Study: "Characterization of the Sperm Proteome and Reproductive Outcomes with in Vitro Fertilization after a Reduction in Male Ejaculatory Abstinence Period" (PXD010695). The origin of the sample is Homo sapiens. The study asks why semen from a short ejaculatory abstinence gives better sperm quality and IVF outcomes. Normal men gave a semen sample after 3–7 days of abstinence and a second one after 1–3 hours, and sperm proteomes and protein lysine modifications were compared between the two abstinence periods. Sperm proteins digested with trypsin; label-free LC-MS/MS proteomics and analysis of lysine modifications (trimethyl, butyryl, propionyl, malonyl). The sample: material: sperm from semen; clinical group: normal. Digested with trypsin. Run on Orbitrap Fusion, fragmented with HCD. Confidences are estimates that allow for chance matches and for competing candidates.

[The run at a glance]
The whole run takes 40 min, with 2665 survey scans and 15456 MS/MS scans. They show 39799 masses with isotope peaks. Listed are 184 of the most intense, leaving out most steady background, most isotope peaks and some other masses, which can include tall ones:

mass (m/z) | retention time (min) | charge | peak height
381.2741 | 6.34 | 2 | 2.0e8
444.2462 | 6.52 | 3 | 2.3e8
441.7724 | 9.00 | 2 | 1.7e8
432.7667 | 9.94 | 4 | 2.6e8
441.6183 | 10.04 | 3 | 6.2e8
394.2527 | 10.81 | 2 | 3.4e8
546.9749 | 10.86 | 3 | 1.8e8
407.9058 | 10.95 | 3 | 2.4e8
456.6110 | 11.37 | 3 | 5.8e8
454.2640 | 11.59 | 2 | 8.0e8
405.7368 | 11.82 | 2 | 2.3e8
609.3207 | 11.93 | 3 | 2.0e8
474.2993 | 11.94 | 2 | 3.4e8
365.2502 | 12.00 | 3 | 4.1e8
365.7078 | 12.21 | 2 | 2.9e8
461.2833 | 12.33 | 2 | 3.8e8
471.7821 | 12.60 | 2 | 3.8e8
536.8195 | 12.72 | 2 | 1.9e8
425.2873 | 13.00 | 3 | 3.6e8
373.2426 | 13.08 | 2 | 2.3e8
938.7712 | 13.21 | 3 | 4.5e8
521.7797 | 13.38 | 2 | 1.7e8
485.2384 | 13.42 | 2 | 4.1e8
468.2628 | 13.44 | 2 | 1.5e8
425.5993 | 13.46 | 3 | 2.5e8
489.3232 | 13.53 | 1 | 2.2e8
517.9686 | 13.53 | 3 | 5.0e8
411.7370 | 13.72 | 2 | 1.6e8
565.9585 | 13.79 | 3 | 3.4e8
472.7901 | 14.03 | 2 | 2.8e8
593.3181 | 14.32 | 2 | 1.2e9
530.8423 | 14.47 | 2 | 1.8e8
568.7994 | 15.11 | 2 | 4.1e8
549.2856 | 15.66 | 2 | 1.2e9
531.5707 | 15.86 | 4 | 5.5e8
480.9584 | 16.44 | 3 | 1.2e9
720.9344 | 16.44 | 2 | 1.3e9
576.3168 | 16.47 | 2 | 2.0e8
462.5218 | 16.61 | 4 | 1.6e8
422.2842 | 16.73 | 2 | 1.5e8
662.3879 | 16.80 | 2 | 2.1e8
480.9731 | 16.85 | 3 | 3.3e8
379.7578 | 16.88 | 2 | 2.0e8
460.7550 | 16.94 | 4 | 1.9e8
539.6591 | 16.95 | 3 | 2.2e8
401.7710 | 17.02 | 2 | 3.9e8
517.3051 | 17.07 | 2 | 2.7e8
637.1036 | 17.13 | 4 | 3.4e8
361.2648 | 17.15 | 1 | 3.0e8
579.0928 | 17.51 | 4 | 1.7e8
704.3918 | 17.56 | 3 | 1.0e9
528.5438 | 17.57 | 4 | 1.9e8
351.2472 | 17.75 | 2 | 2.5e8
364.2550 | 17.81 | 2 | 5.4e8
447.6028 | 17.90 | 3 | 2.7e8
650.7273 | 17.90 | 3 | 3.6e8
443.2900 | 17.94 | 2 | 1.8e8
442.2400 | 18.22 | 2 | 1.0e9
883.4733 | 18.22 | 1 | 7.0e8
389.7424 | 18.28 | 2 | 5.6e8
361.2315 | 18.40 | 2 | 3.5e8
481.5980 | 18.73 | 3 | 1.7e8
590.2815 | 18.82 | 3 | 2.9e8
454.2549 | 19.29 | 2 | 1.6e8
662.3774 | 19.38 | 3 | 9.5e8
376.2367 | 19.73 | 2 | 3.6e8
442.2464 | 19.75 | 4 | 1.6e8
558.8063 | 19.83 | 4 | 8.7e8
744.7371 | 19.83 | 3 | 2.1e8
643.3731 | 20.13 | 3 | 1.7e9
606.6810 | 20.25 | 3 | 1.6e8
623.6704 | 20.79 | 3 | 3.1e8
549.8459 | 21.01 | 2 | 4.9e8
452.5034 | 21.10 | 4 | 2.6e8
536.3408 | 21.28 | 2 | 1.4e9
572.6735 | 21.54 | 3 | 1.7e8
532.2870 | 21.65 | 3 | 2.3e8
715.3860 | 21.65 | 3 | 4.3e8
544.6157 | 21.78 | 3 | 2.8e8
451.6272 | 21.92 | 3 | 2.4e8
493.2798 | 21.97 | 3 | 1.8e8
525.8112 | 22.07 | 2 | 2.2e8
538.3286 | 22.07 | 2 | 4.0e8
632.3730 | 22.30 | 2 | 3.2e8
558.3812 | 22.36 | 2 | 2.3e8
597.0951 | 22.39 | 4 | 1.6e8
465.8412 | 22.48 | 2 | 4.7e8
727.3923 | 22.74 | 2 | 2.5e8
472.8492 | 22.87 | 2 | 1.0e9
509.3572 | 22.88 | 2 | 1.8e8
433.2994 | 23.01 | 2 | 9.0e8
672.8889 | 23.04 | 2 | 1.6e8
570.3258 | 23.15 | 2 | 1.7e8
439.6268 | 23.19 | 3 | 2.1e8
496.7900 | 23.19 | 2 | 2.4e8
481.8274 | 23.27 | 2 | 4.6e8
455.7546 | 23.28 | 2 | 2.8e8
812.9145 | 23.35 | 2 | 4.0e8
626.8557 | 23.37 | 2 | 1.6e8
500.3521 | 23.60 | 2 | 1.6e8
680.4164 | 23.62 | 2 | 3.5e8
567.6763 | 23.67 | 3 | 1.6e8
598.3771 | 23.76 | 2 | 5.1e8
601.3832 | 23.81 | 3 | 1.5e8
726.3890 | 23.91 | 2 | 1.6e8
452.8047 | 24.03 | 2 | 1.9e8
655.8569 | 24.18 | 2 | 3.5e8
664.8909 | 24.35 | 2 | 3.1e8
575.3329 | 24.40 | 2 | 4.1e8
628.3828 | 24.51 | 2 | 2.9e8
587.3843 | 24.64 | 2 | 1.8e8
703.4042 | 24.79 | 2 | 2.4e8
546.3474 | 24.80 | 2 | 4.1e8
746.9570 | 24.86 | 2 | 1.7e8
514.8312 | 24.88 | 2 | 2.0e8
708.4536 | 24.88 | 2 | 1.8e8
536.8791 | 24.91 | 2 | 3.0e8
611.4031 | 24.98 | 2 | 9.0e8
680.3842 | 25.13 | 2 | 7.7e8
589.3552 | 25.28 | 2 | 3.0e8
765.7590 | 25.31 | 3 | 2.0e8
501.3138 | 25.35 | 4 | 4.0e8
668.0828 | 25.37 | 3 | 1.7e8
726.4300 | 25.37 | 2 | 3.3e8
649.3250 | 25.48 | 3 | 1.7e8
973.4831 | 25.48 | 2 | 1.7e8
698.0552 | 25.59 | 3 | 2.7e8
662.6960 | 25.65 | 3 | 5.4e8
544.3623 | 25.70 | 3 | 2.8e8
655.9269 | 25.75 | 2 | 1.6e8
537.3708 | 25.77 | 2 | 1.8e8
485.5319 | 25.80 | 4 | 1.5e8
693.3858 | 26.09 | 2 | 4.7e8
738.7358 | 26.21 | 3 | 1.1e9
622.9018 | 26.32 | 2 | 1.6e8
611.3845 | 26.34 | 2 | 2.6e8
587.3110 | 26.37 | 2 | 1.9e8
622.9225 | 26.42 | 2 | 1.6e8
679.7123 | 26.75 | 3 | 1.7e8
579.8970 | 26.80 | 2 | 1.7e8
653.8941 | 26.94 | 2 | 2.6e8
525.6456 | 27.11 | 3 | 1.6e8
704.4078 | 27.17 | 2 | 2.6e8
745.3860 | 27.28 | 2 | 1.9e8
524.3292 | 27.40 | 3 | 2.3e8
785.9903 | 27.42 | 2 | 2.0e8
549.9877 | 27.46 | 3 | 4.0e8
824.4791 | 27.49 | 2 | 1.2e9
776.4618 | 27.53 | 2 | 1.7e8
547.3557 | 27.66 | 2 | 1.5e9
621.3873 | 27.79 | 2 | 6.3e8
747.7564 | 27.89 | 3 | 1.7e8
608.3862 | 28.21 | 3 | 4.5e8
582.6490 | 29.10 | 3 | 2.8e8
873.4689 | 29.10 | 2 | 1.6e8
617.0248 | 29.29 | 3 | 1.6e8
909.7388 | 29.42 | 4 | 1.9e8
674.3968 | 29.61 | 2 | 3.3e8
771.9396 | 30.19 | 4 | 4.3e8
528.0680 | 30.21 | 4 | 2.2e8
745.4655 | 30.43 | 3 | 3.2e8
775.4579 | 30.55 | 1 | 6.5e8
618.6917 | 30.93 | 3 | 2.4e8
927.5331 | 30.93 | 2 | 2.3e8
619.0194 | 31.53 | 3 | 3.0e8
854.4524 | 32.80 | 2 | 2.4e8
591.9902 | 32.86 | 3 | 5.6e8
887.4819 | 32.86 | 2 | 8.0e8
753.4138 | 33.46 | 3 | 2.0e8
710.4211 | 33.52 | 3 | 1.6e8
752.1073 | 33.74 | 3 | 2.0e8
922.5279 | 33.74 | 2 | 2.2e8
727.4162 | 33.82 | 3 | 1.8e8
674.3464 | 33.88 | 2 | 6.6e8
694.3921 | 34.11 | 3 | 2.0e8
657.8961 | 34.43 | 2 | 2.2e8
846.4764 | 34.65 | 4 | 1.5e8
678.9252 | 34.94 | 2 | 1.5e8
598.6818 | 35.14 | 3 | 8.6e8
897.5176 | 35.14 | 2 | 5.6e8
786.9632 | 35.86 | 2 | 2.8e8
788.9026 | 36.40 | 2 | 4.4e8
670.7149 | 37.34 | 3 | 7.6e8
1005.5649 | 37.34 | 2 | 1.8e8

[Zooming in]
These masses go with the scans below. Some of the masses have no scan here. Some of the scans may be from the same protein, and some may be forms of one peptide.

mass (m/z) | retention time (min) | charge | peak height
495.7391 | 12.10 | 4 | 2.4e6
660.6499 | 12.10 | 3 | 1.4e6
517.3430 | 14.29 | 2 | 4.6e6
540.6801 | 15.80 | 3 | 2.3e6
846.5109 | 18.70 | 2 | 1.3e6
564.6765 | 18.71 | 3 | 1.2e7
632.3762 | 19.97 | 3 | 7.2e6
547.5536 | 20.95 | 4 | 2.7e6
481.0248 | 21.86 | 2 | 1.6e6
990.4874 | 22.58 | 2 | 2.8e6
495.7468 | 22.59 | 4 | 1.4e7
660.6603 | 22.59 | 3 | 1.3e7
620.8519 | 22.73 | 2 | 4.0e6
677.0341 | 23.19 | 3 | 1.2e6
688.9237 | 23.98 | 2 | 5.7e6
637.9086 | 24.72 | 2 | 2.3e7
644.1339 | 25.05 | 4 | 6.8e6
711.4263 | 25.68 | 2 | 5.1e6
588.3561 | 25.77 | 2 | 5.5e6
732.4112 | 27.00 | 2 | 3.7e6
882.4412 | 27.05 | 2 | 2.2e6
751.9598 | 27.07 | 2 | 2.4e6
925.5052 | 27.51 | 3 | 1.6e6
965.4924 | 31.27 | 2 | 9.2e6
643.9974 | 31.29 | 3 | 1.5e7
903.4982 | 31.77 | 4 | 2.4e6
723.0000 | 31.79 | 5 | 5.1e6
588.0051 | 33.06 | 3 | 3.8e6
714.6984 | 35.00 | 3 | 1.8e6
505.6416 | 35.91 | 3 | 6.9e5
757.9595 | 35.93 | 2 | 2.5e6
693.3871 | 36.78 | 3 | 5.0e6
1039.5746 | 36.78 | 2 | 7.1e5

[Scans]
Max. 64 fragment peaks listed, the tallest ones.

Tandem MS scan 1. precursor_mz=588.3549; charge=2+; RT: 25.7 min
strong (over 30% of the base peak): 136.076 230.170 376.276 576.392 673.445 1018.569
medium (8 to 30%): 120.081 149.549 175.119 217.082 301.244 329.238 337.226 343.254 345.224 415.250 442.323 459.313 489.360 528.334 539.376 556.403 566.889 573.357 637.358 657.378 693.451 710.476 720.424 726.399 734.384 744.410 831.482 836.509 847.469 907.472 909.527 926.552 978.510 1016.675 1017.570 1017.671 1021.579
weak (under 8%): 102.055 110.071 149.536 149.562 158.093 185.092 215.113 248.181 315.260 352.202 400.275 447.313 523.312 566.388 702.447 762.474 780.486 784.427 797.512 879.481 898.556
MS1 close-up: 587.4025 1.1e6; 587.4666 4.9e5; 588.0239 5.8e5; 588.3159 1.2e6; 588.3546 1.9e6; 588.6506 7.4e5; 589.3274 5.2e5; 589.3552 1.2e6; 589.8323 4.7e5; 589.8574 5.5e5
Marked peaks:
* 102.06 = immonium E
* 136.08 = immonium Y
* 158.09 = y1-NH3
* 175.12 = y1
* 215.11 = y2-NH3
* 230.17 = whole tag
* 301.24 = a1
* 329.24 = b1
* 345.22 = y3
* 442.32 = b2
* 539.38 = b3
* 734.38 = y6
* 831.48 = b5
* 847.47 = y7
* 926.55 = b6-H2O
Putative IDs:
1. (+229.16)-VLPYELGR (99%)
From: CCR4-NOT transcription complex subunit 6-like (CNOT6L, Q96LI5)
Probably co-isolated: (+229.16)-NALESYAFNM(+15.99)K(+229.16), 3+, precursor 587.98. Ions: y1 376.28, b2 415.25, y2 523.31, b3 528.33, y3 637.36, b4 657.38, b5 744.41, y4 784.43, b6 907.47, b7 978.51

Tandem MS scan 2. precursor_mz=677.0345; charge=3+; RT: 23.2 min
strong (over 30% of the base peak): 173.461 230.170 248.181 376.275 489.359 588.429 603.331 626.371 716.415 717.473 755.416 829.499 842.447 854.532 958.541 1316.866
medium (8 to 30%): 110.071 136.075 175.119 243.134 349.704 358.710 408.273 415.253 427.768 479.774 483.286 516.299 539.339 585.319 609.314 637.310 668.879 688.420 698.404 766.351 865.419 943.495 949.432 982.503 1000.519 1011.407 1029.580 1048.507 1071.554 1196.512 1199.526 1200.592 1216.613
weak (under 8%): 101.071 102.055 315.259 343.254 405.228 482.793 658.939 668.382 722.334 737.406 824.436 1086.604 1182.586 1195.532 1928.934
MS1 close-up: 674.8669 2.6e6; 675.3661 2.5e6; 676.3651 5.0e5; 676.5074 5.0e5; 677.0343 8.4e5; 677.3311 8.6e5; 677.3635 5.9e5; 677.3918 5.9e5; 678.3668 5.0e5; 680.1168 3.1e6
Marked peaks:
* 102.06 = immonium E
* 136.08 = immonium Y
* 230.17 = whole tag
* 243.13 = internal IE
* 376.28 = y1
* 516.30 = b4
* 539.34 = y2
* 585.32 = b5-H2O
* 603.33 = b5
* 626.37 = y3
* 688.42 = a6
* 698.40 = b6-H2O
* 716.42 = b6
* 737.41 = y4-H2O
* 755.42 = y4
* 824.44 = y5-H2O
* 829.50 = b7
* 842.45 = y5
* 943.50 = y6
* 958.54 = b8
* 982.50 = y7-H2O
* 1000.52 = y7
* 1029.58 = b9
* 1071.55 = y8
* 1086.60 = b10
* 1182.59 = y9-H2O
* 1200.59 = y9
Putative IDs:
1. (+229.16)-SAGASIIEAGTSESYK(+229.16) (99%)
From: SUN domain-containing protein 3 (SUN3, Q8TAQ9)

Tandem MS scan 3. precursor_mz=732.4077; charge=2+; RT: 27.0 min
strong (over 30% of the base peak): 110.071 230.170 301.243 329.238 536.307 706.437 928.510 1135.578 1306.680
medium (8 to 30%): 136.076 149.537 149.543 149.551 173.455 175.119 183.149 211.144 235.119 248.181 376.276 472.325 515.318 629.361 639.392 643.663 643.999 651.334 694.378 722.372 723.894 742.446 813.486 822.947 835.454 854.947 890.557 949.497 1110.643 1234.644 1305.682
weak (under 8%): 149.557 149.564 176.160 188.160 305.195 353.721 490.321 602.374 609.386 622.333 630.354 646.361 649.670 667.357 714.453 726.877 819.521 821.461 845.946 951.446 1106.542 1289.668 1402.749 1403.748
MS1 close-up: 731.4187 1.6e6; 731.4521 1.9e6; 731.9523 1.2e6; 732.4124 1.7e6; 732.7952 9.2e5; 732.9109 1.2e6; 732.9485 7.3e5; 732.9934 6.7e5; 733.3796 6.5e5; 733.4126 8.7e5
Marked peaks:
* 230.17 = whole tag
* 301.24 = a1
* 329.24 = b1
* 376.28 = y1
* 515.32 = b2
* 536.31 = y2
* 629.36 = b3
* 651.33 = y3
* 714.45 = a4
* 722.37 = y4
* 723.89 = parent-NH3++
* 742.45 = b4
* 813.49 = b5
* 835.45 = y5
* 928.51 = b6
* 949.50 = y6
* 1135.58 = y7
Putative IDs:
1. (+229.16)-VWNLAN(+0.98)C(+57.02)K(+229.16) (99%)
From: Small ribosomal subunit protein RACK1 (RACK1, P63244)

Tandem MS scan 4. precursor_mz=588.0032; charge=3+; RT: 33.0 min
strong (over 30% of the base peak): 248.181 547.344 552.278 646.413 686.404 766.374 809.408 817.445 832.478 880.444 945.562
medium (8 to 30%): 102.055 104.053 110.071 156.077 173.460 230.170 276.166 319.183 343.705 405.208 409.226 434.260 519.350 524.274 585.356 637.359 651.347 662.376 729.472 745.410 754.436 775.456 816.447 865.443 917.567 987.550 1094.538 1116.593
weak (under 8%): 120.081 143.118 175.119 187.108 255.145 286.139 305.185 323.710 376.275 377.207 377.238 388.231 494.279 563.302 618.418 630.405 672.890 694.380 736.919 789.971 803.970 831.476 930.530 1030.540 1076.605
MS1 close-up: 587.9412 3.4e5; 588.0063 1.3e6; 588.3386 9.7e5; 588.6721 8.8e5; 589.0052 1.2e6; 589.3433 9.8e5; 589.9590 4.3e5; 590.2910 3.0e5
Marked peaks:
* 175.12 = y1
* 230.17 = whole tag
* 388.23 = y7++
* 637.36 = y12++
* 775.46 = y7
* 817.45 = b5
* 832.48 = y8
* 930.53 = b6
* 945.56 = y9
* 987.55 = b7
Putative IDs:
1. (+229.16)-VC(+57.02)QLSLGGYPLAVR (85%)
From: Uridylate-specific endoribonuclease (ENDOU, P21128)

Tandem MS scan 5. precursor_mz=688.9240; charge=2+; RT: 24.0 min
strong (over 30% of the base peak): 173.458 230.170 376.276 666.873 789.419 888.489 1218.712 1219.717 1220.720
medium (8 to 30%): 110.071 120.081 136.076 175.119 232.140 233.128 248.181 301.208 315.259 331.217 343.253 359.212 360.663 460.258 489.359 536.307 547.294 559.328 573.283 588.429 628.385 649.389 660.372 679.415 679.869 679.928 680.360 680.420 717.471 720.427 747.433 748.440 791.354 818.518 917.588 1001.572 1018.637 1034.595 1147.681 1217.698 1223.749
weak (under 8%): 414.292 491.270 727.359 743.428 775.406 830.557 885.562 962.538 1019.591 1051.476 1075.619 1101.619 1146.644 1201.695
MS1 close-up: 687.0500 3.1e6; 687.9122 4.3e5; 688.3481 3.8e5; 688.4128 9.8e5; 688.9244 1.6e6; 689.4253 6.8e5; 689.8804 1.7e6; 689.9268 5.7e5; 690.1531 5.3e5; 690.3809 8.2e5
Marked peaks:
* 230.17 = whole tag
* 331.22 = a1
* 359.21 = b1
* 376.28 = y1
* 460.26 = b2
* 489.36 = y2
* 547.29 = b3
* 588.43 = y3
* 660.37 = b4
* 717.47 = y4
* 789.42 = b5
* 830.56 = y5
* 888.49 = b6
* 917.59 = y6
* 1001.57 = b7
* 1018.64 = y7
Putative IDs:
1. (+229.16)-ETSLEVLK(+229.16) (99%)
From: Maestro heat-like repeat-containing protein family member 2B (MROH2B, Q7Z745)
Probably co-isolated: (+229.16)-DNNM(+15.99)APYYEALC(+57.02)K(+229.16), 3+, precursor 688.34. Ions: y2 536.31, b3 573.28, y3 649.39, y4 720.43, b5 791.35, b7 1051.48

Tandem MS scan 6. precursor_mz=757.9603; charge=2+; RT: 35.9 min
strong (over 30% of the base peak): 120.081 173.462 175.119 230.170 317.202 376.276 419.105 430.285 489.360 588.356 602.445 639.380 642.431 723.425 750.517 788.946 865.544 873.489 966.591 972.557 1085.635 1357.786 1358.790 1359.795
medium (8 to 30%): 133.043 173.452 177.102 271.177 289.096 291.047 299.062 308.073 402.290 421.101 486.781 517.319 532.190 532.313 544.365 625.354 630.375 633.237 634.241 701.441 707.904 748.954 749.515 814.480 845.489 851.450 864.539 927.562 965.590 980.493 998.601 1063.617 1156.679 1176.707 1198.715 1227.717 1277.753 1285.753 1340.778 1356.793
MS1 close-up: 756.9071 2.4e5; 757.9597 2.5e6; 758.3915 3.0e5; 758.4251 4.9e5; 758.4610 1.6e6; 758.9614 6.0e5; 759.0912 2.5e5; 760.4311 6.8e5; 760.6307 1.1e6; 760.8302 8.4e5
Marked peaks:
* 175.12 = y1
* 230.17 = whole tag
* 271.18 = y2-NH3
* 317.20 = b1
* 402.29 = a2
* 430.29 = b2
* 517.32 = b3
* 588.36 = b4
* 642.43 = y6
* 701.44 = b5
* 748.95 = parent-H2O++
* 814.48 = y8
* 845.49 = a7
* 873.49 = b7
* 927.56 = y9
* 972.56 = b8
* 998.60 = y10
* 1085.64 = b9
* 1156.68 = b10
* 1198.72 = y12
* 1227.72 = b11
Putative IDs:
1. (+229.16)-SLSALGDVIAALR (99%)
From: Kinesin-like protein KIFC3 (KIFC3, Q9BVG8)

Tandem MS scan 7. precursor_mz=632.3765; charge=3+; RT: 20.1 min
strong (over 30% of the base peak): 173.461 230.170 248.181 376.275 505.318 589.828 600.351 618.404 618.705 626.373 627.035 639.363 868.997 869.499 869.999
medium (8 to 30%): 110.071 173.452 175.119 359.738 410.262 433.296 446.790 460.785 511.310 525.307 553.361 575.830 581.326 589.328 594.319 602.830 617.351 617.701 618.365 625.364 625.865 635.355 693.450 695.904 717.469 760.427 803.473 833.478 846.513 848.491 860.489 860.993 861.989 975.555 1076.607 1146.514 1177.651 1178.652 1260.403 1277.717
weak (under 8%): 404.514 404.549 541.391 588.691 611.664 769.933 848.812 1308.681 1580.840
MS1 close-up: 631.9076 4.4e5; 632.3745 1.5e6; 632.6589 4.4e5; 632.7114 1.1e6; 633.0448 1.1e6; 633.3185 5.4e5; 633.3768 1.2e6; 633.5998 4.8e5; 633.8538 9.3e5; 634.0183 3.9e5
Marked peaks:
* 230.17 = whole tag
* 359.74 = b2++
* 376.28 = y1
* 410.26 = b3++
* 460.79 = b4++
* 505.32 = y2
* 525.31 = b5++
* 589.33 = y8++
* 589.83 = b6++
* 618.40 = y3
* 626.37 = parent-H2O+++
* 639.36 = b7++
* 695.90 = b8++
* 717.47 = y4
* 760.43 = b9++
* 846.51 = y5
* 975.56 = y6
* 1076.61 = y7
* 1177.65 = y8
* 1178.65 = b6
* 1277.72 = b7
* 1308.68 = y9
Putative IDs:
1. (+229.16)-K(+229.16)MTTEEVIEK(+229.16) (99%)
From: EF-hand calcium-binding domain-containing protein 6 (EFCAB6, Q5THR3)

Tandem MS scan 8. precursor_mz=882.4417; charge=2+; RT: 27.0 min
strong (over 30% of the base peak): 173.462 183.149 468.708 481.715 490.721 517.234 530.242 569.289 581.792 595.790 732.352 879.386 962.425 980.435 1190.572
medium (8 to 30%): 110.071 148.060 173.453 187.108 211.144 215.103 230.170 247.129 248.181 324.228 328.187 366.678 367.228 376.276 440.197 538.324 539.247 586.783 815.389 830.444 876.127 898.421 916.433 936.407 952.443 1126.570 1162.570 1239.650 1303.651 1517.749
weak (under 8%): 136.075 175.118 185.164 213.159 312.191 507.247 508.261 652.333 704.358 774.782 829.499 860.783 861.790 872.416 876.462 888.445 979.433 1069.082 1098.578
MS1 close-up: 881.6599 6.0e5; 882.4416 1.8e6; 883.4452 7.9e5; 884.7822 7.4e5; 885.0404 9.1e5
Marked peaks:
* 110.07 = immonium H
* 136.08 = immonium Y
* 148.06 = y1
* 183.15 = internal PL-CO
* 185.16 = internal LV-CO
* 187.11 = internal VD-CO
* 211.14 = internal PL
* 213.16 = internal LV
* 215.10 = internal VD
* 230.17 = whole tag
* 247.13 = y2
* 312.19 = internal TPL
* 324.23 = internal PLL
* 328.19 = internal LVD
* 367.23 = b1
* 481.72 = b6-H2O++
* 490.72 = b6++
* 530.24 = b7-H2O++
* 538.32 = internal PLLVD
* 539.25 = b7++
* 569.29 = b3
* 586.78 = b8-H2O++
* 595.79 = b8++
* 652.33 = b9++
* 704.36 = a4
* 732.35 = b4
* 815.39 = b5-CH4SO
* 879.39 = b5
* 916.43 = b6-CH4SO
* 952.44 = a6
* 962.43 = b6-H2O
* 980.44 = b6
* 1126.57 = b8-CH4SO
* 1162.57 = a8
* 1190.57 = b8
* 1239.65 = b9-CH4SO
* 1303.65 = b9
* 1517.75 = b11
Putative IDs:
1. (+229.16)-HSDYM(+15.99)TPLLVDVE (99%)
From: Ciliary microtubule associated protein 1A (CIMAP1A, Q96PU9)

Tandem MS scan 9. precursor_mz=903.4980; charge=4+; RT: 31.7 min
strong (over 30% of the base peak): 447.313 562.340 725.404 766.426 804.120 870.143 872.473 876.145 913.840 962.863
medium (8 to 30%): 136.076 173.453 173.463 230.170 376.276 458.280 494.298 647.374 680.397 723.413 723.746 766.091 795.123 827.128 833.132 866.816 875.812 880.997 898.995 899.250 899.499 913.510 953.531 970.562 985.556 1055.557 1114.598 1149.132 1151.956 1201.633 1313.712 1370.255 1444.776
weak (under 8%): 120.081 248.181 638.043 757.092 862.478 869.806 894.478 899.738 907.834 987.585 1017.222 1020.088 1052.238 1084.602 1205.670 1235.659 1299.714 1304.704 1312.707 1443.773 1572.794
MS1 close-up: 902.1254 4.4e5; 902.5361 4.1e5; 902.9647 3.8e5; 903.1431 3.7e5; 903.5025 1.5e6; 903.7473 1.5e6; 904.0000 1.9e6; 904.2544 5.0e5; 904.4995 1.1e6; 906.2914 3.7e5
Marked peaks:
* 120.08 = immonium F
* 136.08 = immonium Y
* 230.17 = whole tag
* 376.28 = y1
* 447.31 = y2
* 458.28 = b2
* 494.30 = b5++
* 562.34 = y3
* 647.37 = b11+++
* 680.40 = b12+++
* 723.41 = b13+++
* 723.75 = b13+++ M+1
* 725.40 = y4
* 766.43 = b14+++
* 804.12 = b15+++
* 833.13 = b16+++
* 872.47 = y5
* 876.15 = b17+++
* 899.00 = parent-H2O++++
* 899.25 = parent-NH3++++
* 899.50 = parent-NH3++++ M+1
* 913.84 = b18+++
* 962.86 = b19+++
* 970.56 = b11++
* 985.56 = y6
* 987.59 = b5
* 1017.22 = b20+++
* 1020.09 = b12++
* 1055.56 = b21+++
* 1114.60 = y7
* 1149.13 = b14++
* 1201.63 = y8
* 1205.67 = b15++
* 1299.71 = b8-NH3
* 1304.70 = b17-H2O++
* 1312.71 = y18++
* 1313.71 = b17++
* 1370.26 = b18++
* 1572.79 = y11
Putative IDs:
1. (+229.16)-IN(+0.98)GK(+229.16)DSIEK(+229.16)EHVEEISELFYDAK(+229.16) (98%)
From: RuvB-like 1 (RUVBL1, Q9Y265)

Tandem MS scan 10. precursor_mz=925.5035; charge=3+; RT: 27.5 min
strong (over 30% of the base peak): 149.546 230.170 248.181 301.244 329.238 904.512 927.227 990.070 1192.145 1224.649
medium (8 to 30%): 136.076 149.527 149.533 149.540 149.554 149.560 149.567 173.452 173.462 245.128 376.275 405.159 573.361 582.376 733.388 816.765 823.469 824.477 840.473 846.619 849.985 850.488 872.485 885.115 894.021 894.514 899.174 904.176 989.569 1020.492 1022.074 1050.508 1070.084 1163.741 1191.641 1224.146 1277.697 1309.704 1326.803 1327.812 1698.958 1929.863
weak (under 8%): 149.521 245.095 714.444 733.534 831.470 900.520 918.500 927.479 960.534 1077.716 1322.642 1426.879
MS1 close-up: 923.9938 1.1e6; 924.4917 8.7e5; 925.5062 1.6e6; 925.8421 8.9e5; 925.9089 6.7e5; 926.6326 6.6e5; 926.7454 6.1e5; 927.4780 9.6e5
Marked peaks:
* 136.08 = immonium Y
* 230.17 = whole tag
* 301.24 = a1
* 329.24 = b1
* 376.28 = y1
* 405.16 = internal PFC(+57.02)
* 573.36 = b3
* 582.38 = y6++
* 733.39 = b4
* 733.53 = y2
* 846.62 = y3
* 849.99 = y11++
* 904.18 = parent-CH4SO+++
* 1163.74 = y6
* 1326.80 = y7
* 1698.96 = y11
Putative IDs:
1. (+229.16)-VPFC(+57.02)PM(+15.99)VGSEVYSTEIK(+229.16)K(+229.16) (99%)
From: RuvB-like 1 (RUVBL1, Q9Y265)

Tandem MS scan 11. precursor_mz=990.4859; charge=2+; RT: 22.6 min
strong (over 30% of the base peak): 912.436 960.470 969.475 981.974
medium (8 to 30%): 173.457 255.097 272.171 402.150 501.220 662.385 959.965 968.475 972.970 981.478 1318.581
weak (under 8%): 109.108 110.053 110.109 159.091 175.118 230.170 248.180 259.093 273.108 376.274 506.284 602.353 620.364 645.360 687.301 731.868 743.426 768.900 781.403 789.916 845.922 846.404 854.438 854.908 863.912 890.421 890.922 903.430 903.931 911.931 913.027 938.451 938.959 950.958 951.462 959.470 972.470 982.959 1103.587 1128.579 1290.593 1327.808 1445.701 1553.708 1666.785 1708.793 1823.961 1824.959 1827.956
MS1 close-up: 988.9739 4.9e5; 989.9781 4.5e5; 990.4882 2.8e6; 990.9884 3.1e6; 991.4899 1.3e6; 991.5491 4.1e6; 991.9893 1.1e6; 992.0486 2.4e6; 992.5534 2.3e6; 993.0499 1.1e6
Marked peaks:
* 159.09 = immonium W
* 175.12 = y1
* 255.10 = b2-H2O
* 259.09 = internal EE
* 272.17 = y2
* 273.11 = b2
* 402.15 = b3
* 501.22 = b4
* 645.36 = y5-NH3
* 662.39 = y5
* 687.30 = b5
* 731.87 = y11-NH3++
* 781.40 = y12-NH3++
* 789.92 = y12++
* 845.92 = y13-NH3++
* 846.40 = b13-NH3++
* 854.44 = y13++
* 854.91 = b13++
* 903.43 = b14++
* 903.93 = b14++ M+1
* 981.48 = parent-H2O++
* 981.97 = parent-NH3++
* 1290.59 = a10
* 1318.58 = b10
* 1708.79 = b13
Putative IDs:
1. (+42.01)-TEEVWMGTWRPHRPR (99%)
From: Ciliary microtubule associated protein 1A (CIMAP1A, Q96PU9)

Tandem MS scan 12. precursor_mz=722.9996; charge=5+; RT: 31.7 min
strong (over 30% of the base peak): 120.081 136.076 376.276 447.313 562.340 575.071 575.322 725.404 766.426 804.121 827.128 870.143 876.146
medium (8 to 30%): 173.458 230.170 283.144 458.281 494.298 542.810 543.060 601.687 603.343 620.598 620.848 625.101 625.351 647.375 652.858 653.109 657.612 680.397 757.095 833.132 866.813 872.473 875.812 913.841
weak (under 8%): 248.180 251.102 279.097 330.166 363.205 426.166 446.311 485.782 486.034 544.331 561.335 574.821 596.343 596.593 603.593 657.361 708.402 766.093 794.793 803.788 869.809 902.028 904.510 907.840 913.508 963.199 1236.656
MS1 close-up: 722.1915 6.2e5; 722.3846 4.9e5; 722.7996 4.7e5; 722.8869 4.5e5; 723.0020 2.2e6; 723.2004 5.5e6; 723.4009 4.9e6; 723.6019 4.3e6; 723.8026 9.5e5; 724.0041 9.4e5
Same neutral mass as scan 9, at another charge and at about the same time. The peaks in common include that scan's b16+++, b17+++, b18+++, y1, y2, y3, y4 and y5.
Marked peaks:
* 120.08 = immonium F
* 136.08 = immonium Y
* 230.17 = whole tag
* 251.10 = internal YD-CO
* 279.10 = internal YD
* 330.17 = internal SIE
* 363.21 = y4++
* 376.28 = y1
* 426.17 = internal FYD
* 447.31 = y2
* 458.28 = b2
* 485.78 = b5-NH3++
* 494.30 = b5++
* 544.33 = y3-H2O
* 562.34 = y3
* 601.69 = b10+++
* 647.38 = b11+++
* 680.40 = b12+++
* 725.40 = y4
* 766.43 = b14+++
* 804.12 = b15+++
* 833.13 = b16+++
* 872.47 = y5
* 876.15 = b17+++
* 902.03 = b10++
* 913.84 = b18+++
Putative IDs:
1. (+229.16)-IN(+0.98)GK(+229.16)DSIEK(+229.16)EHVEEISELFYDAK(+229.16) (98%)
From: RuvB-like 1 (RUVBL1, Q9Y265)

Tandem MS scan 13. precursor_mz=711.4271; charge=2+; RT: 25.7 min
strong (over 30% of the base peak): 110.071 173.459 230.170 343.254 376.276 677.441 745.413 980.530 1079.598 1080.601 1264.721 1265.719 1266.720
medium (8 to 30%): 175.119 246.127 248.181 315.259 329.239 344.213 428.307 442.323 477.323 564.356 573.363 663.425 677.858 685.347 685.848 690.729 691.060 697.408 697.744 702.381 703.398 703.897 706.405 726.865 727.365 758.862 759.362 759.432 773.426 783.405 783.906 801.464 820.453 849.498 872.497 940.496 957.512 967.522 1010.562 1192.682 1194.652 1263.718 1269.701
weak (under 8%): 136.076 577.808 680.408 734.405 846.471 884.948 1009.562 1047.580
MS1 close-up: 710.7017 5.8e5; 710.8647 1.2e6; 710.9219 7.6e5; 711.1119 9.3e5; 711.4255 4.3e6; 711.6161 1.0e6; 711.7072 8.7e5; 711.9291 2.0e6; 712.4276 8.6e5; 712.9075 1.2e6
Marked peaks:
* 230.17 = whole tag
* 315.26 = a1
* 343.25 = b1
* 376.28 = y1
* 442.32 = b2
* 477.32 = y2
* 564.36 = y3
* 573.36 = b3
* 677.44 = y4
* 745.41 = b5
* 980.53 = y7
* 1079.60 = y8
* 1080.60 = y8 M+1
Putative IDs:
1. (+229.16)-IVMGDLSTK(+229.16) (99%)
From: Maestro heat-like repeat-containing protein family member 2B (MROH2B, Q7Z745)

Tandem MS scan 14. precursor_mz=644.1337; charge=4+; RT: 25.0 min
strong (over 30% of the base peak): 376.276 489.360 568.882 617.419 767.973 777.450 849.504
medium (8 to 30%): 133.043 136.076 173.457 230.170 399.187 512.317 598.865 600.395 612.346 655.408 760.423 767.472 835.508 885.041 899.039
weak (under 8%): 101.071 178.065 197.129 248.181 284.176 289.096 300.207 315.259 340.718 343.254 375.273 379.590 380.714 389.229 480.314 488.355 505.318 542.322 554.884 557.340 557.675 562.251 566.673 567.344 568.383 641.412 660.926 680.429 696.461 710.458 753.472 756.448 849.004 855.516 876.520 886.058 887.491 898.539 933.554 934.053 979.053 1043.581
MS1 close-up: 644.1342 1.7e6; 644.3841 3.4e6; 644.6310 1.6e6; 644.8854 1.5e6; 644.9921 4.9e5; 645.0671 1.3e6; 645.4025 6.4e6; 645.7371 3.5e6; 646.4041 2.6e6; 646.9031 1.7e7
Marked peaks:
* 101.07 = immonium Q
* 133.04 = immonium C(cam)
* 136.08 = immonium Y
* 230.17 = whole tag
* 284.18 = b3++
* 289.10 = internal C(+57.02)Q
* 315.26 = a1
* 340.72 = b4++
* 343.25 = b1
* 376.28 = y1
* 379.59 = b6+++
* 380.71 = y4-NH3++
* 389.23 = y4++
* 399.19 = internal PSVD
* 480.31 = b2
* 489.36 = y2
* 512.32 = b10+++
* 562.25 = internal PSVDY
* 566.67 = b11+++
* 567.34 = b3
* 568.88 = b6++
* 600.40 = y3-NH3
* 617.42 = y3
* 660.93 = b8++
* 680.43 = b4
* 710.46 = b9++
* 760.42 = y4-NH3
* 767.97 = b10++
* 777.45 = y4
* 849.50 = b11++
* 876.52 = y5
* 899.04 = b12++
* 979.05 = b13++
Putative IDs:
1. (+229.16)-LHSLVK(+229.16)PSVDYVC(+57.02)QLK(+229.16) (99%)
From: Glutathione S-transferase LANCL1 (LANCL1, O43813)

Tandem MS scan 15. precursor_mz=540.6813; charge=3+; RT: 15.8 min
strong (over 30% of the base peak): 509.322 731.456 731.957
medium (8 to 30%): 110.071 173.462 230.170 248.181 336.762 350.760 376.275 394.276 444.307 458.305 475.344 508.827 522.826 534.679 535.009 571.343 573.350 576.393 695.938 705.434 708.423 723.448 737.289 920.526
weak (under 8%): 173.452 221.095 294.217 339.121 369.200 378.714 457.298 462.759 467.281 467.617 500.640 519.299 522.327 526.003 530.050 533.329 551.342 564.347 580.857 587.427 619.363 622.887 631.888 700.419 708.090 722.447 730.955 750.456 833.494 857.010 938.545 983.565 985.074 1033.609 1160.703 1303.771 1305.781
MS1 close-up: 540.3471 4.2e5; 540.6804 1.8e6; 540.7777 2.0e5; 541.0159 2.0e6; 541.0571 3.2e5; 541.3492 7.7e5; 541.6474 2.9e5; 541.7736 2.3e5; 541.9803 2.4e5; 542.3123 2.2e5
Marked peaks:
* 230.17 = whole tag
* 294.22 = b1++
* 350.76 = b2++
* 376.28 = y1
* 394.28 = b3++
* 458.31 = b4++
* 475.34 = y2
* 522.83 = b5++
* 534.68 = parent-H2O+++
* 535.01 = parent-NH3+++
* 564.35 = b6-H2O++
* 573.35 = b6++
* 576.39 = y3
* 587.43 = b1
* 622.89 = b7++
* 705.43 = y4
* 833.49 = y5
* 920.53 = y6
* 1033.61 = y7
Putative IDs:
1. (+229.16)-K(+229.16)ISQETVK(+229.16) (99%)
From: Coiled-coil domain-containing protein 91 (CCDC91, Q7Z6B0)

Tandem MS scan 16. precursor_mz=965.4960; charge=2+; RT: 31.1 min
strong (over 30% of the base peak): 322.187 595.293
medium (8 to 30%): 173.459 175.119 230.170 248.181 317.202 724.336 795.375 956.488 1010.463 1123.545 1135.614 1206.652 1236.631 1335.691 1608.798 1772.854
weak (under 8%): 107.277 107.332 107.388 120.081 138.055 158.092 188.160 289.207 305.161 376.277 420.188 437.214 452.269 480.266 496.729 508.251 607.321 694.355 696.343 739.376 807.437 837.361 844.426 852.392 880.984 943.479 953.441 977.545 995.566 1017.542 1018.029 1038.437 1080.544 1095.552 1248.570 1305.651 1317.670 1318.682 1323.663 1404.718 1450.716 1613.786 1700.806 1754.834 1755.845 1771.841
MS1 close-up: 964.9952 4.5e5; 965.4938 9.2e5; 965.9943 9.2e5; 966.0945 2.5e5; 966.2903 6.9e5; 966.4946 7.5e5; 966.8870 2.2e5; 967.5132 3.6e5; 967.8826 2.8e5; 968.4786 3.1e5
Marked peaks:
* 120.08 = immonium F
* 158.09 = y1-NH3
* 175.12 = y1
* 230.17 = whole tag
* 289.21 = a1
* 305.16 = y2-NH3
* 317.20 = b1
* 322.19 = y2
* 420.19 = y3-NH3
* 437.21 = y3
* 452.27 = a2
* 480.27 = b2
* 508.25 = y4
* 595.29 = b3
* 607.32 = y5
* 694.36 = y6
* 696.34 = a4
* 724.34 = b4
* 795.38 = b5
* 807.44 = y7
* 852.39 = b6
* 953.44 = b7
* 956.49 = parent-H2O++
* 977.55 = y9
* 1010.46 = b8
* 1095.55 = a9
* 1123.55 = b9
* 1135.61 = y11
* 1206.65 = y12
* 1236.63 = b10
* 1305.65 = b11-H2O
* 1317.67 = y13-H2O
* 1318.68 = y13-H2O M+1
* 1323.66 = b11
* 1335.69 = y13
* 1404.72 = b12-H2O
* 1450.72 = y14
* 1608.80 = b14
* 1613.79 = y15
Putative IDs:
1. (+229.16)-SYDEAGTGLLSVADFR (99%)
From: EF-hand calcium-binding domain-containing protein 6 (EFCAB6, Q5THR3)

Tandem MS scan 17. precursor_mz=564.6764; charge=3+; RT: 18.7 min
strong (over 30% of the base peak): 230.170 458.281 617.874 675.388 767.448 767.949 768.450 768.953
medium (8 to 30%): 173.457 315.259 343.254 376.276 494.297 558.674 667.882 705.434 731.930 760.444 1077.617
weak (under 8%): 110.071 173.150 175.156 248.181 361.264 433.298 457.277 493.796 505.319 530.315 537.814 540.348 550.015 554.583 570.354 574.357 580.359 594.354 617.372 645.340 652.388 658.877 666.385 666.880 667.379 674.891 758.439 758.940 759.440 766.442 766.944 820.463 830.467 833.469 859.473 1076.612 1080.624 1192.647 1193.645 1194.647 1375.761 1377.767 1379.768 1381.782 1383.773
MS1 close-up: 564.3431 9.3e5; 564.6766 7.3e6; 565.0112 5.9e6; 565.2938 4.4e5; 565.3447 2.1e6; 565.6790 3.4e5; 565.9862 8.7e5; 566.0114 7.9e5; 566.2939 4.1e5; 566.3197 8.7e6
Relative to scan 12, this peptide measures about 1918.95 Da lighter. Recurring here: that scan's b2, b5++ and y1.
Marked peaks:
* 230.17 = whole tag
* 315.26 = a1
* 343.25 = b1
* 376.28 = y1
* 458.28 = b2
* 494.30 = b5++
* 505.32 = y2
* 530.32 = internal N(+0.98)GK(+229.16)
* 537.81 = b6++
* 558.67 = parent-H2O+++
* 580.36 = y6-H2O++
* 594.35 = b7++
* 617.87 = y7++
* 645.34 = internal N(+0.98)GK(+229.16)D
* 658.88 = b8++
* 666.39 = y8-H2O++
* 666.88 = y8-NH3++
* 667.38 = y8-NH3++ M+1
* 675.39 = y8++
* 705.43 = y4
* 820.46 = y5
Putative IDs:
1. (+229.16)-IN(+0.98)GK(+229.16)DSIEK(+229.16) (99%)
From: RuvB-like 1 (RUVBL1, Q9Y265)

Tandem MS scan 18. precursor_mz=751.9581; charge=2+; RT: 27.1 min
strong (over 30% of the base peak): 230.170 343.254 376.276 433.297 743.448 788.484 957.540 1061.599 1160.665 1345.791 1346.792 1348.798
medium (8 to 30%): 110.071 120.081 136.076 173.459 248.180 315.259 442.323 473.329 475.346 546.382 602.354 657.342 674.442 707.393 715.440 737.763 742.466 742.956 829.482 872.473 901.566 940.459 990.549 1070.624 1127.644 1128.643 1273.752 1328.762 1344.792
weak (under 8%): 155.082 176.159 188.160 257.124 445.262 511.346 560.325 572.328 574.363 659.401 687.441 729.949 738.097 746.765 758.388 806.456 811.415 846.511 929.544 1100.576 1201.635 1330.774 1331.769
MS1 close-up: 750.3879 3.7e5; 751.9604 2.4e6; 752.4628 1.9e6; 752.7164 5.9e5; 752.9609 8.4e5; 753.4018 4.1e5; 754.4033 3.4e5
Marked peaks:
* 230.17 = whole tag
* 315.26 = a1
* 343.25 = b1
* 376.28 = y1
* 433.30 = y2
* 442.32 = b2
* 546.38 = y3
* 572.33 = y8-NH3++
* 574.36 = a3
* 602.35 = b3
* 674.44 = y4
* 687.44 = a4
* 715.44 = b4
* 742.96 = parent-H2O++
* 743.45 = parent-NH3++
* 788.48 = y5
* 829.48 = b5
* 901.57 = y6
* 929.54 = a6
* 957.54 = b6
* 1061.60 = y7
* 1070.62 = b7
* 1127.64 = b8
* 1128.64 = b8 M+1
* 1160.67 = y8
Putative IDs:
1. (+229.16)-IVC(+57.02)LNQLGK(+229.16) (99%)
From: Ankyrin and armadillo repeat-containing protein (ANKAR, Q7Z5J8)

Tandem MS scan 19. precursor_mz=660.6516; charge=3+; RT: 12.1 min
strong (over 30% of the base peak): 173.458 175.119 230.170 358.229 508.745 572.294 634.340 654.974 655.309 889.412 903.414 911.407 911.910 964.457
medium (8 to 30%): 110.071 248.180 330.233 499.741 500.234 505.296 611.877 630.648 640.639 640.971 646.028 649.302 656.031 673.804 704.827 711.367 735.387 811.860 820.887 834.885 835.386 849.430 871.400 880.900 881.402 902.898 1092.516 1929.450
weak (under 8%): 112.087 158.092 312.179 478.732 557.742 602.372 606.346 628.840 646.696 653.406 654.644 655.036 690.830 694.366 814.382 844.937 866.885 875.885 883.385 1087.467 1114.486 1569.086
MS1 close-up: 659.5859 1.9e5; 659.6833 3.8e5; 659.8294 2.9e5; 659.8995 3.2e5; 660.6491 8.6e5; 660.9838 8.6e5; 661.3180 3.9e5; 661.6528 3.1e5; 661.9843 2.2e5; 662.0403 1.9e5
Marked peaks:
* 110.07 = immonium H
* 112.09 = immonium R-NH3
* 158.09 = y1-NH3
* 175.12 = y1
* 230.17 = whole tag
* 312.18 = y2
* 330.23 = a1
* 358.23 = b1
* 500.23 = y7-NH3++
* 505.30 = b2
* 508.75 = y7++
* 557.74 = y8-NH3++
* 572.29 = y4
* 606.35 = a3
* 634.34 = b3
* 654.64 = parent-H2O+++
* 654.97 = parent-NH3+++
* 655.31 = parent-NH3+++ M+1
* 673.80 = y10++
* 704.83 = b9++
* 711.37 = y5-NH3
* 735.39 = b4
* 811.86 = y12++
* 834.89 = b11++
* 835.39 = b11++ M+1
* 849.43 = b5
* 871.40 = y6-NH3
* 903.41 = b12++
* 964.46 = b6
* 1092.52 = b7
* 1114.49 = y8-NH3
Putative IDs:
1. (+229.16)-QFETNDQC(+57.02)RPYHR (99%)
From: Sulfate transporter (SLC26A2, P50443)

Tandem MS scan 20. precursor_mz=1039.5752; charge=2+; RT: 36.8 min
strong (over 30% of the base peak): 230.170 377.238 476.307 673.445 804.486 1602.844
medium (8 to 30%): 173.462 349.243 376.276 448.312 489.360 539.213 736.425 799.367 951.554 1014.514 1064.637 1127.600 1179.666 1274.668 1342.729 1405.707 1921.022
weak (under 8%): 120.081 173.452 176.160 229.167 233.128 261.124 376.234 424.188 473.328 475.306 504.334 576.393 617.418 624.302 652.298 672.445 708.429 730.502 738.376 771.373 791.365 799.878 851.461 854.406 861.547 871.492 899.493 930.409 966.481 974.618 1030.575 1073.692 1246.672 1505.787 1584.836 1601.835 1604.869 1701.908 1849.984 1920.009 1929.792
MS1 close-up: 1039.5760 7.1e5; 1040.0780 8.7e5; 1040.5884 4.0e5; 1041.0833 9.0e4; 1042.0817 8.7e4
Marked peaks:
* 120.08 = immonium F
* 230.17 = whole tag
* 233.13 = internal PY-CO
* 261.12 = internal PY
* 349.24 = a1
* 376.28 = y1
* 377.24 = b1
* 424.19 = internal PYY
* 448.31 = a2
* 476.31 = b2
* 489.36 = y2
* 539.21 = internal PYYD
* 576.39 = y3
* 652.30 = internal PYYDL
* 673.45 = y4
* 708.43 = a4
* 736.43 = b4
* 799.37 = internal PYYDLF
* 804.49 = y5
* 851.46 = y12++
* 871.49 = a5
* 899.49 = b5
* 951.55 = y6
* 1014.51 = b6
* 1030.58 = parent-H2O++
* 1064.64 = y7
* 1127.60 = b7
* 1179.67 = y8
* 1246.67 = a8
* 1274.67 = b8
* 1342.73 = y9
* 1405.71 = b9
* 1505.79 = y10
* 1584.84 = y11-H2O
* 1602.84 = y11
* 1701.91 = y12
Putative IDs:
1. (+229.16)-FVPYYDLFMPSLK(+229.16) (98%)
From: Importin-5 (IPO5, O00410) (or a close relative)

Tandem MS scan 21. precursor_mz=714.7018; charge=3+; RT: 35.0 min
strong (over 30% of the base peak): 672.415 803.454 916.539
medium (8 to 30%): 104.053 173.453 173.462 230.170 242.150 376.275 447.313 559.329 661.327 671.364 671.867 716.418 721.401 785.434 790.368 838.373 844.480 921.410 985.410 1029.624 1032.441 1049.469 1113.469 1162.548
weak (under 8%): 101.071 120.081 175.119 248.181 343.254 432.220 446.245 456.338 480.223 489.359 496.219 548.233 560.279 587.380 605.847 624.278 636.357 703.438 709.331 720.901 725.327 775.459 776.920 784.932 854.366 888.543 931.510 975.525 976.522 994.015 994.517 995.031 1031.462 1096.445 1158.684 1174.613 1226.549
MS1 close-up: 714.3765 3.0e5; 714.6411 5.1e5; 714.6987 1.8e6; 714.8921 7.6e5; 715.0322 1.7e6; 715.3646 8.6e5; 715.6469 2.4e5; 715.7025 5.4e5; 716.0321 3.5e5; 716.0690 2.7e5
Marked peaks:
* 101.07 = immonium Q
* 104.05 = immonium M
* 175.12 = y1
* 230.17 = whole tag
* 242.15 = internal IQ
* 432.22 = y4-CH4SO
* 446.25 = b2
* 496.22 = y4
* 548.23 = y9-H2O++
* 559.33 = b3
* 560.28 = y5-CH4SO
* 624.28 = y5
* 661.33 = y6-CH4SO
* 672.42 = b4
* 725.33 = y6
* 775.46 = a5
* 790.37 = y7-CH4SO
* 803.45 = b5
* 854.37 = y7
* 888.54 = a6
* 916.54 = b6
* 921.41 = y8-CH4SO
* 985.41 = y8
* 1029.62 = b7
* 1049.47 = y9-CH4SO
* 1096.45 = y9-NH3
* 1113.47 = y9
* 1162.55 = y10-CH4SO
* 1226.55 = y10
Putative IDs:
1. (+229.16)-SELLMIIQMETQSSM(+15.99)R (98%)
From: Importin-5 (IPO5, O00410)

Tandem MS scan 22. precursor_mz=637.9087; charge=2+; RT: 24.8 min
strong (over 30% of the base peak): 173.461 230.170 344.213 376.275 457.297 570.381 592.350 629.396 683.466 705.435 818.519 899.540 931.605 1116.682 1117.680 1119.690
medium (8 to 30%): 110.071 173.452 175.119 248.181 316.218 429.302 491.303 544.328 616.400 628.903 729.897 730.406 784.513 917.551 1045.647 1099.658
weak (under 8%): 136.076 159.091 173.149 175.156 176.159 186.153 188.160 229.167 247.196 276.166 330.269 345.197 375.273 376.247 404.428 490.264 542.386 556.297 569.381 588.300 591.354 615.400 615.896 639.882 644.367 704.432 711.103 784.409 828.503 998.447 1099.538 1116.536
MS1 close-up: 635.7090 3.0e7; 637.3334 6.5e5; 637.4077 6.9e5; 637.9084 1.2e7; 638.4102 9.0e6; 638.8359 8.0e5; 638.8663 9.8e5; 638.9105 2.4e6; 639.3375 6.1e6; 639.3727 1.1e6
Marked peaks:
* 230.17 = whole tag
* 316.22 = a1
* 344.21 = b1
* 376.28 = y1
* 429.30 = a2
* 457.30 = b2
* 491.30 = y2
* 542.39 = a3
* 570.38 = b3
* 592.35 = y3
* 628.90 = parent-H2O++
* 629.40 = parent-NH3++
* 683.47 = b4
* 705.44 = y4
* 784.51 = b5
* 818.52 = y5
* 899.54 = b6
* 931.61 = y6
Putative IDs:
1. (+229.16)-NLLLTDK(+229.16) (99%)
From: Testis-specific serine kinase substrate (TSKS, Q9UJT2)

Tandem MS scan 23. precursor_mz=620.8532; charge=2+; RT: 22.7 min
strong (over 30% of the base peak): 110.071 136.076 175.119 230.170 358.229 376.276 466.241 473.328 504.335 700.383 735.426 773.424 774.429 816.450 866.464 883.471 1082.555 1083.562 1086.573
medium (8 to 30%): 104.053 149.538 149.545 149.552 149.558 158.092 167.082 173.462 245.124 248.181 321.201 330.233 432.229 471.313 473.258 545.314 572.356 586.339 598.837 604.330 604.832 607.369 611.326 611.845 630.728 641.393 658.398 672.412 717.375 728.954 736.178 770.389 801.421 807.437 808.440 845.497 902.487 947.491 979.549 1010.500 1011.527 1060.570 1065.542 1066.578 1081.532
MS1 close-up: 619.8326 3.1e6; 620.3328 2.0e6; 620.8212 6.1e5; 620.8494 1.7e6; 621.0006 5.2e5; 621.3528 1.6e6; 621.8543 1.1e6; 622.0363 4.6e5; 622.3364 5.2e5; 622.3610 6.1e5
Marked peaks:
* 104.05 = immonium M
* 136.08 = immonium Y
* 158.09 = y1-NH3
* 175.12 = y1
* 230.17 = whole tag
* 245.12 = y2-NH3
* 330.23 = a1
* 358.23 = b1
* 471.31 = b2
* 572.36 = b3
* 611.85 = parent-H2O++
* 735.43 = b4
* 770.39 = y6
* 866.46 = b5
* 883.47 = y7
* 979.55 = b6
* 1066.58 = b7
Putative IDs:
1. (+229.16)-QITYMISR (99%)
From: Dynein axonemal intermediate chain 3 (DNAI3, Q8IWG1)
Probably co-isolated: (+229.16)-SDLLDQYR, 2+, precursor 619.83. Ions: b2 432.23, y3 466.24, b3 545.31, b4 658.40, b5 773.42, y6 807.44

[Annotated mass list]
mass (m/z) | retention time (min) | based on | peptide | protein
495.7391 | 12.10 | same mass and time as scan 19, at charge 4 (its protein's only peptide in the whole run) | (+229.16)-QFETNDQC(+57.02)RPYHR | SLC26A2 (rests on one peptide)
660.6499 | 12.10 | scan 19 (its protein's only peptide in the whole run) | (+229.16)-QFETNDQC(+57.02)RPYHR | SLC26A2 (rests on one peptide)
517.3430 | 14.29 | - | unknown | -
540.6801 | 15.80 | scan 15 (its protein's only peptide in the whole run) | (+229.16)-K(+229.16)ISQETVK(+229.16) | CCDC91 (rests on one peptide)
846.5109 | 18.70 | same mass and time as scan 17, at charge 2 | (+229.16)-IN(+0.98)GK(+229.16)DSIEK(+229.16) | RUVBL1
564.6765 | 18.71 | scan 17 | (+229.16)-IN(+0.98)GK(+229.16)DSIEK(+229.16) | RUVBL1
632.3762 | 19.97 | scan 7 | (+229.16)-K(+229.16)MTTEEVIEK(+229.16) | EFCAB6
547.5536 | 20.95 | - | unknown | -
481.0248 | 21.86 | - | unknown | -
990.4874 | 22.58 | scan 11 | (+42.01)-TEEVWMGTWRPHRPR | CIMAP1A
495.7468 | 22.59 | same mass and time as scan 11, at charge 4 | (+42.01)-TEEVWMGTWRPHRPR | CIMAP1A
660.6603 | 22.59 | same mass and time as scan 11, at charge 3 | (+42.01)-TEEVWMGTWRPHRPR | CIMAP1A
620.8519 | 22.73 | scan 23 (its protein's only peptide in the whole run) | (+229.16)-QITYMISR | DNAI3 (rests on one peptide)
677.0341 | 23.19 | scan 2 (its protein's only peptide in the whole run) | (+229.16)-SAGASIIEAGTSESYK(+229.16) | SUN3 (rests on one peptide)
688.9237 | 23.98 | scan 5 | (+229.16)-ETSLEVLK(+229.16) | MROH2B
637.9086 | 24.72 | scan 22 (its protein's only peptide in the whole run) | (+229.16)-NLLLTDK(+229.16) | TSKS (rests on one peptide)
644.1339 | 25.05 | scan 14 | (+229.16)-LHSLVK(+229.16)PSVDYVC(+57.02)QLK(+229.16) | LANCL1
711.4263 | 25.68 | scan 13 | (+229.16)-IVMGDLSTK(+229.16) | MROH2B
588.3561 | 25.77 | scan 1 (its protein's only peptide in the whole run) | (+229.16)-VLPYELGR | CNOT6L (rests on one peptide)
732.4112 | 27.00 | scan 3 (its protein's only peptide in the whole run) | (+229.16)-VWNLAN(+0.98)C(+57.02)K(+229.16) | RACK1 (rests on one peptide)
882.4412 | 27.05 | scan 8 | (+229.16)-HSDYM(+15.99)TPLLVDVE | CIMAP1A
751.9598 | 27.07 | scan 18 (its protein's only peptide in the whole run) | (+229.16)-IVC(+57.02)LNQLGK(+229.16) | ANKAR (rests on one peptide)
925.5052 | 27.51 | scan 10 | (+229.16)-VPFC(+57.02)PM(+15.99)VGSEVYSTEIK(+229.16)K(+229.16) | RUVBL1
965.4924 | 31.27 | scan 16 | (+229.16)-SYDEAGTGLLSVADFR | EFCAB6
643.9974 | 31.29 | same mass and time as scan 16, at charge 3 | (+229.16)-SYDEAGTGLLSVADFR | EFCAB6
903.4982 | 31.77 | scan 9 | (+229.16)-IN(+0.98)GK(+229.16)DSIEK(+229.16)EHVEEISELFYDAK(+229.16) | RUVBL1
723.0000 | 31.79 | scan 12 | (+229.16)-IN(+0.98)GK(+229.16)DSIEK(+229.16)EHVEEISELFYDAK(+229.16) | RUVBL1
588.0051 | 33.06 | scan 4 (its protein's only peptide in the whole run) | (+229.16)-VC(+57.02)QLSLGGYPLAVR | ENDOU (rests on one peptide)
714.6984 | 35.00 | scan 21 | (+229.16)-SELLMIIQMETQSSM(+15.99)R | IPO5
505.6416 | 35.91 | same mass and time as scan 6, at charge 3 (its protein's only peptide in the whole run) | (+229.16)-SLSALGDVIAALR | KIFC3 (rests on one peptide)
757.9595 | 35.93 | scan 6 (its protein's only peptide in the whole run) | (+229.16)-SLSALGDVIAALR | KIFC3 (rests on one peptide)
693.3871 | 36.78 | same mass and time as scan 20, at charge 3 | (+229.16)-FVPYYDLFMPSLK(+229.16) | IPO5 (or a close relative)
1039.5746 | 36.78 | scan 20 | (+229.16)-FVPYYDLFMPSLK(+229.16) | IPO5 (or a close relative)

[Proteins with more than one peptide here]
- Scans 5 and 13: 2 peptides of Maestro heat-like repeat-containing protein family member 2B (MROH2B, Q7Z745). These scans cover residues 361-369 and 430-437 of its 1585 residues.
- Scans 7 and 16: 2 peptides of EF-hand calcium-binding domain-containing protein 6 (EFCAB6, Q5THR3). These scans cover residues 618-627 and 1445-1460 of its 1501 residues.
- Scans 8 and 11: 2 peptides of Ciliary microtubule associated protein 1A (CIMAP1A, Q96PU9). These scans cover residues 2-16 and 242-254 of its 254 residues.
- Scans 9, 10, 12 and 17: 3 peptides of RuvB-like 1 (RUVBL1, Q9Y265). These scans cover residues 91-108 and 419-441 of its 456 residues.
- Scans 20 and 21: 2 peptides of Importin-5 (IPO5, O00410). These scans cover residues 91-106 and 527-539 of its 1097 residues. 1 of the peptides could also come from a close relative.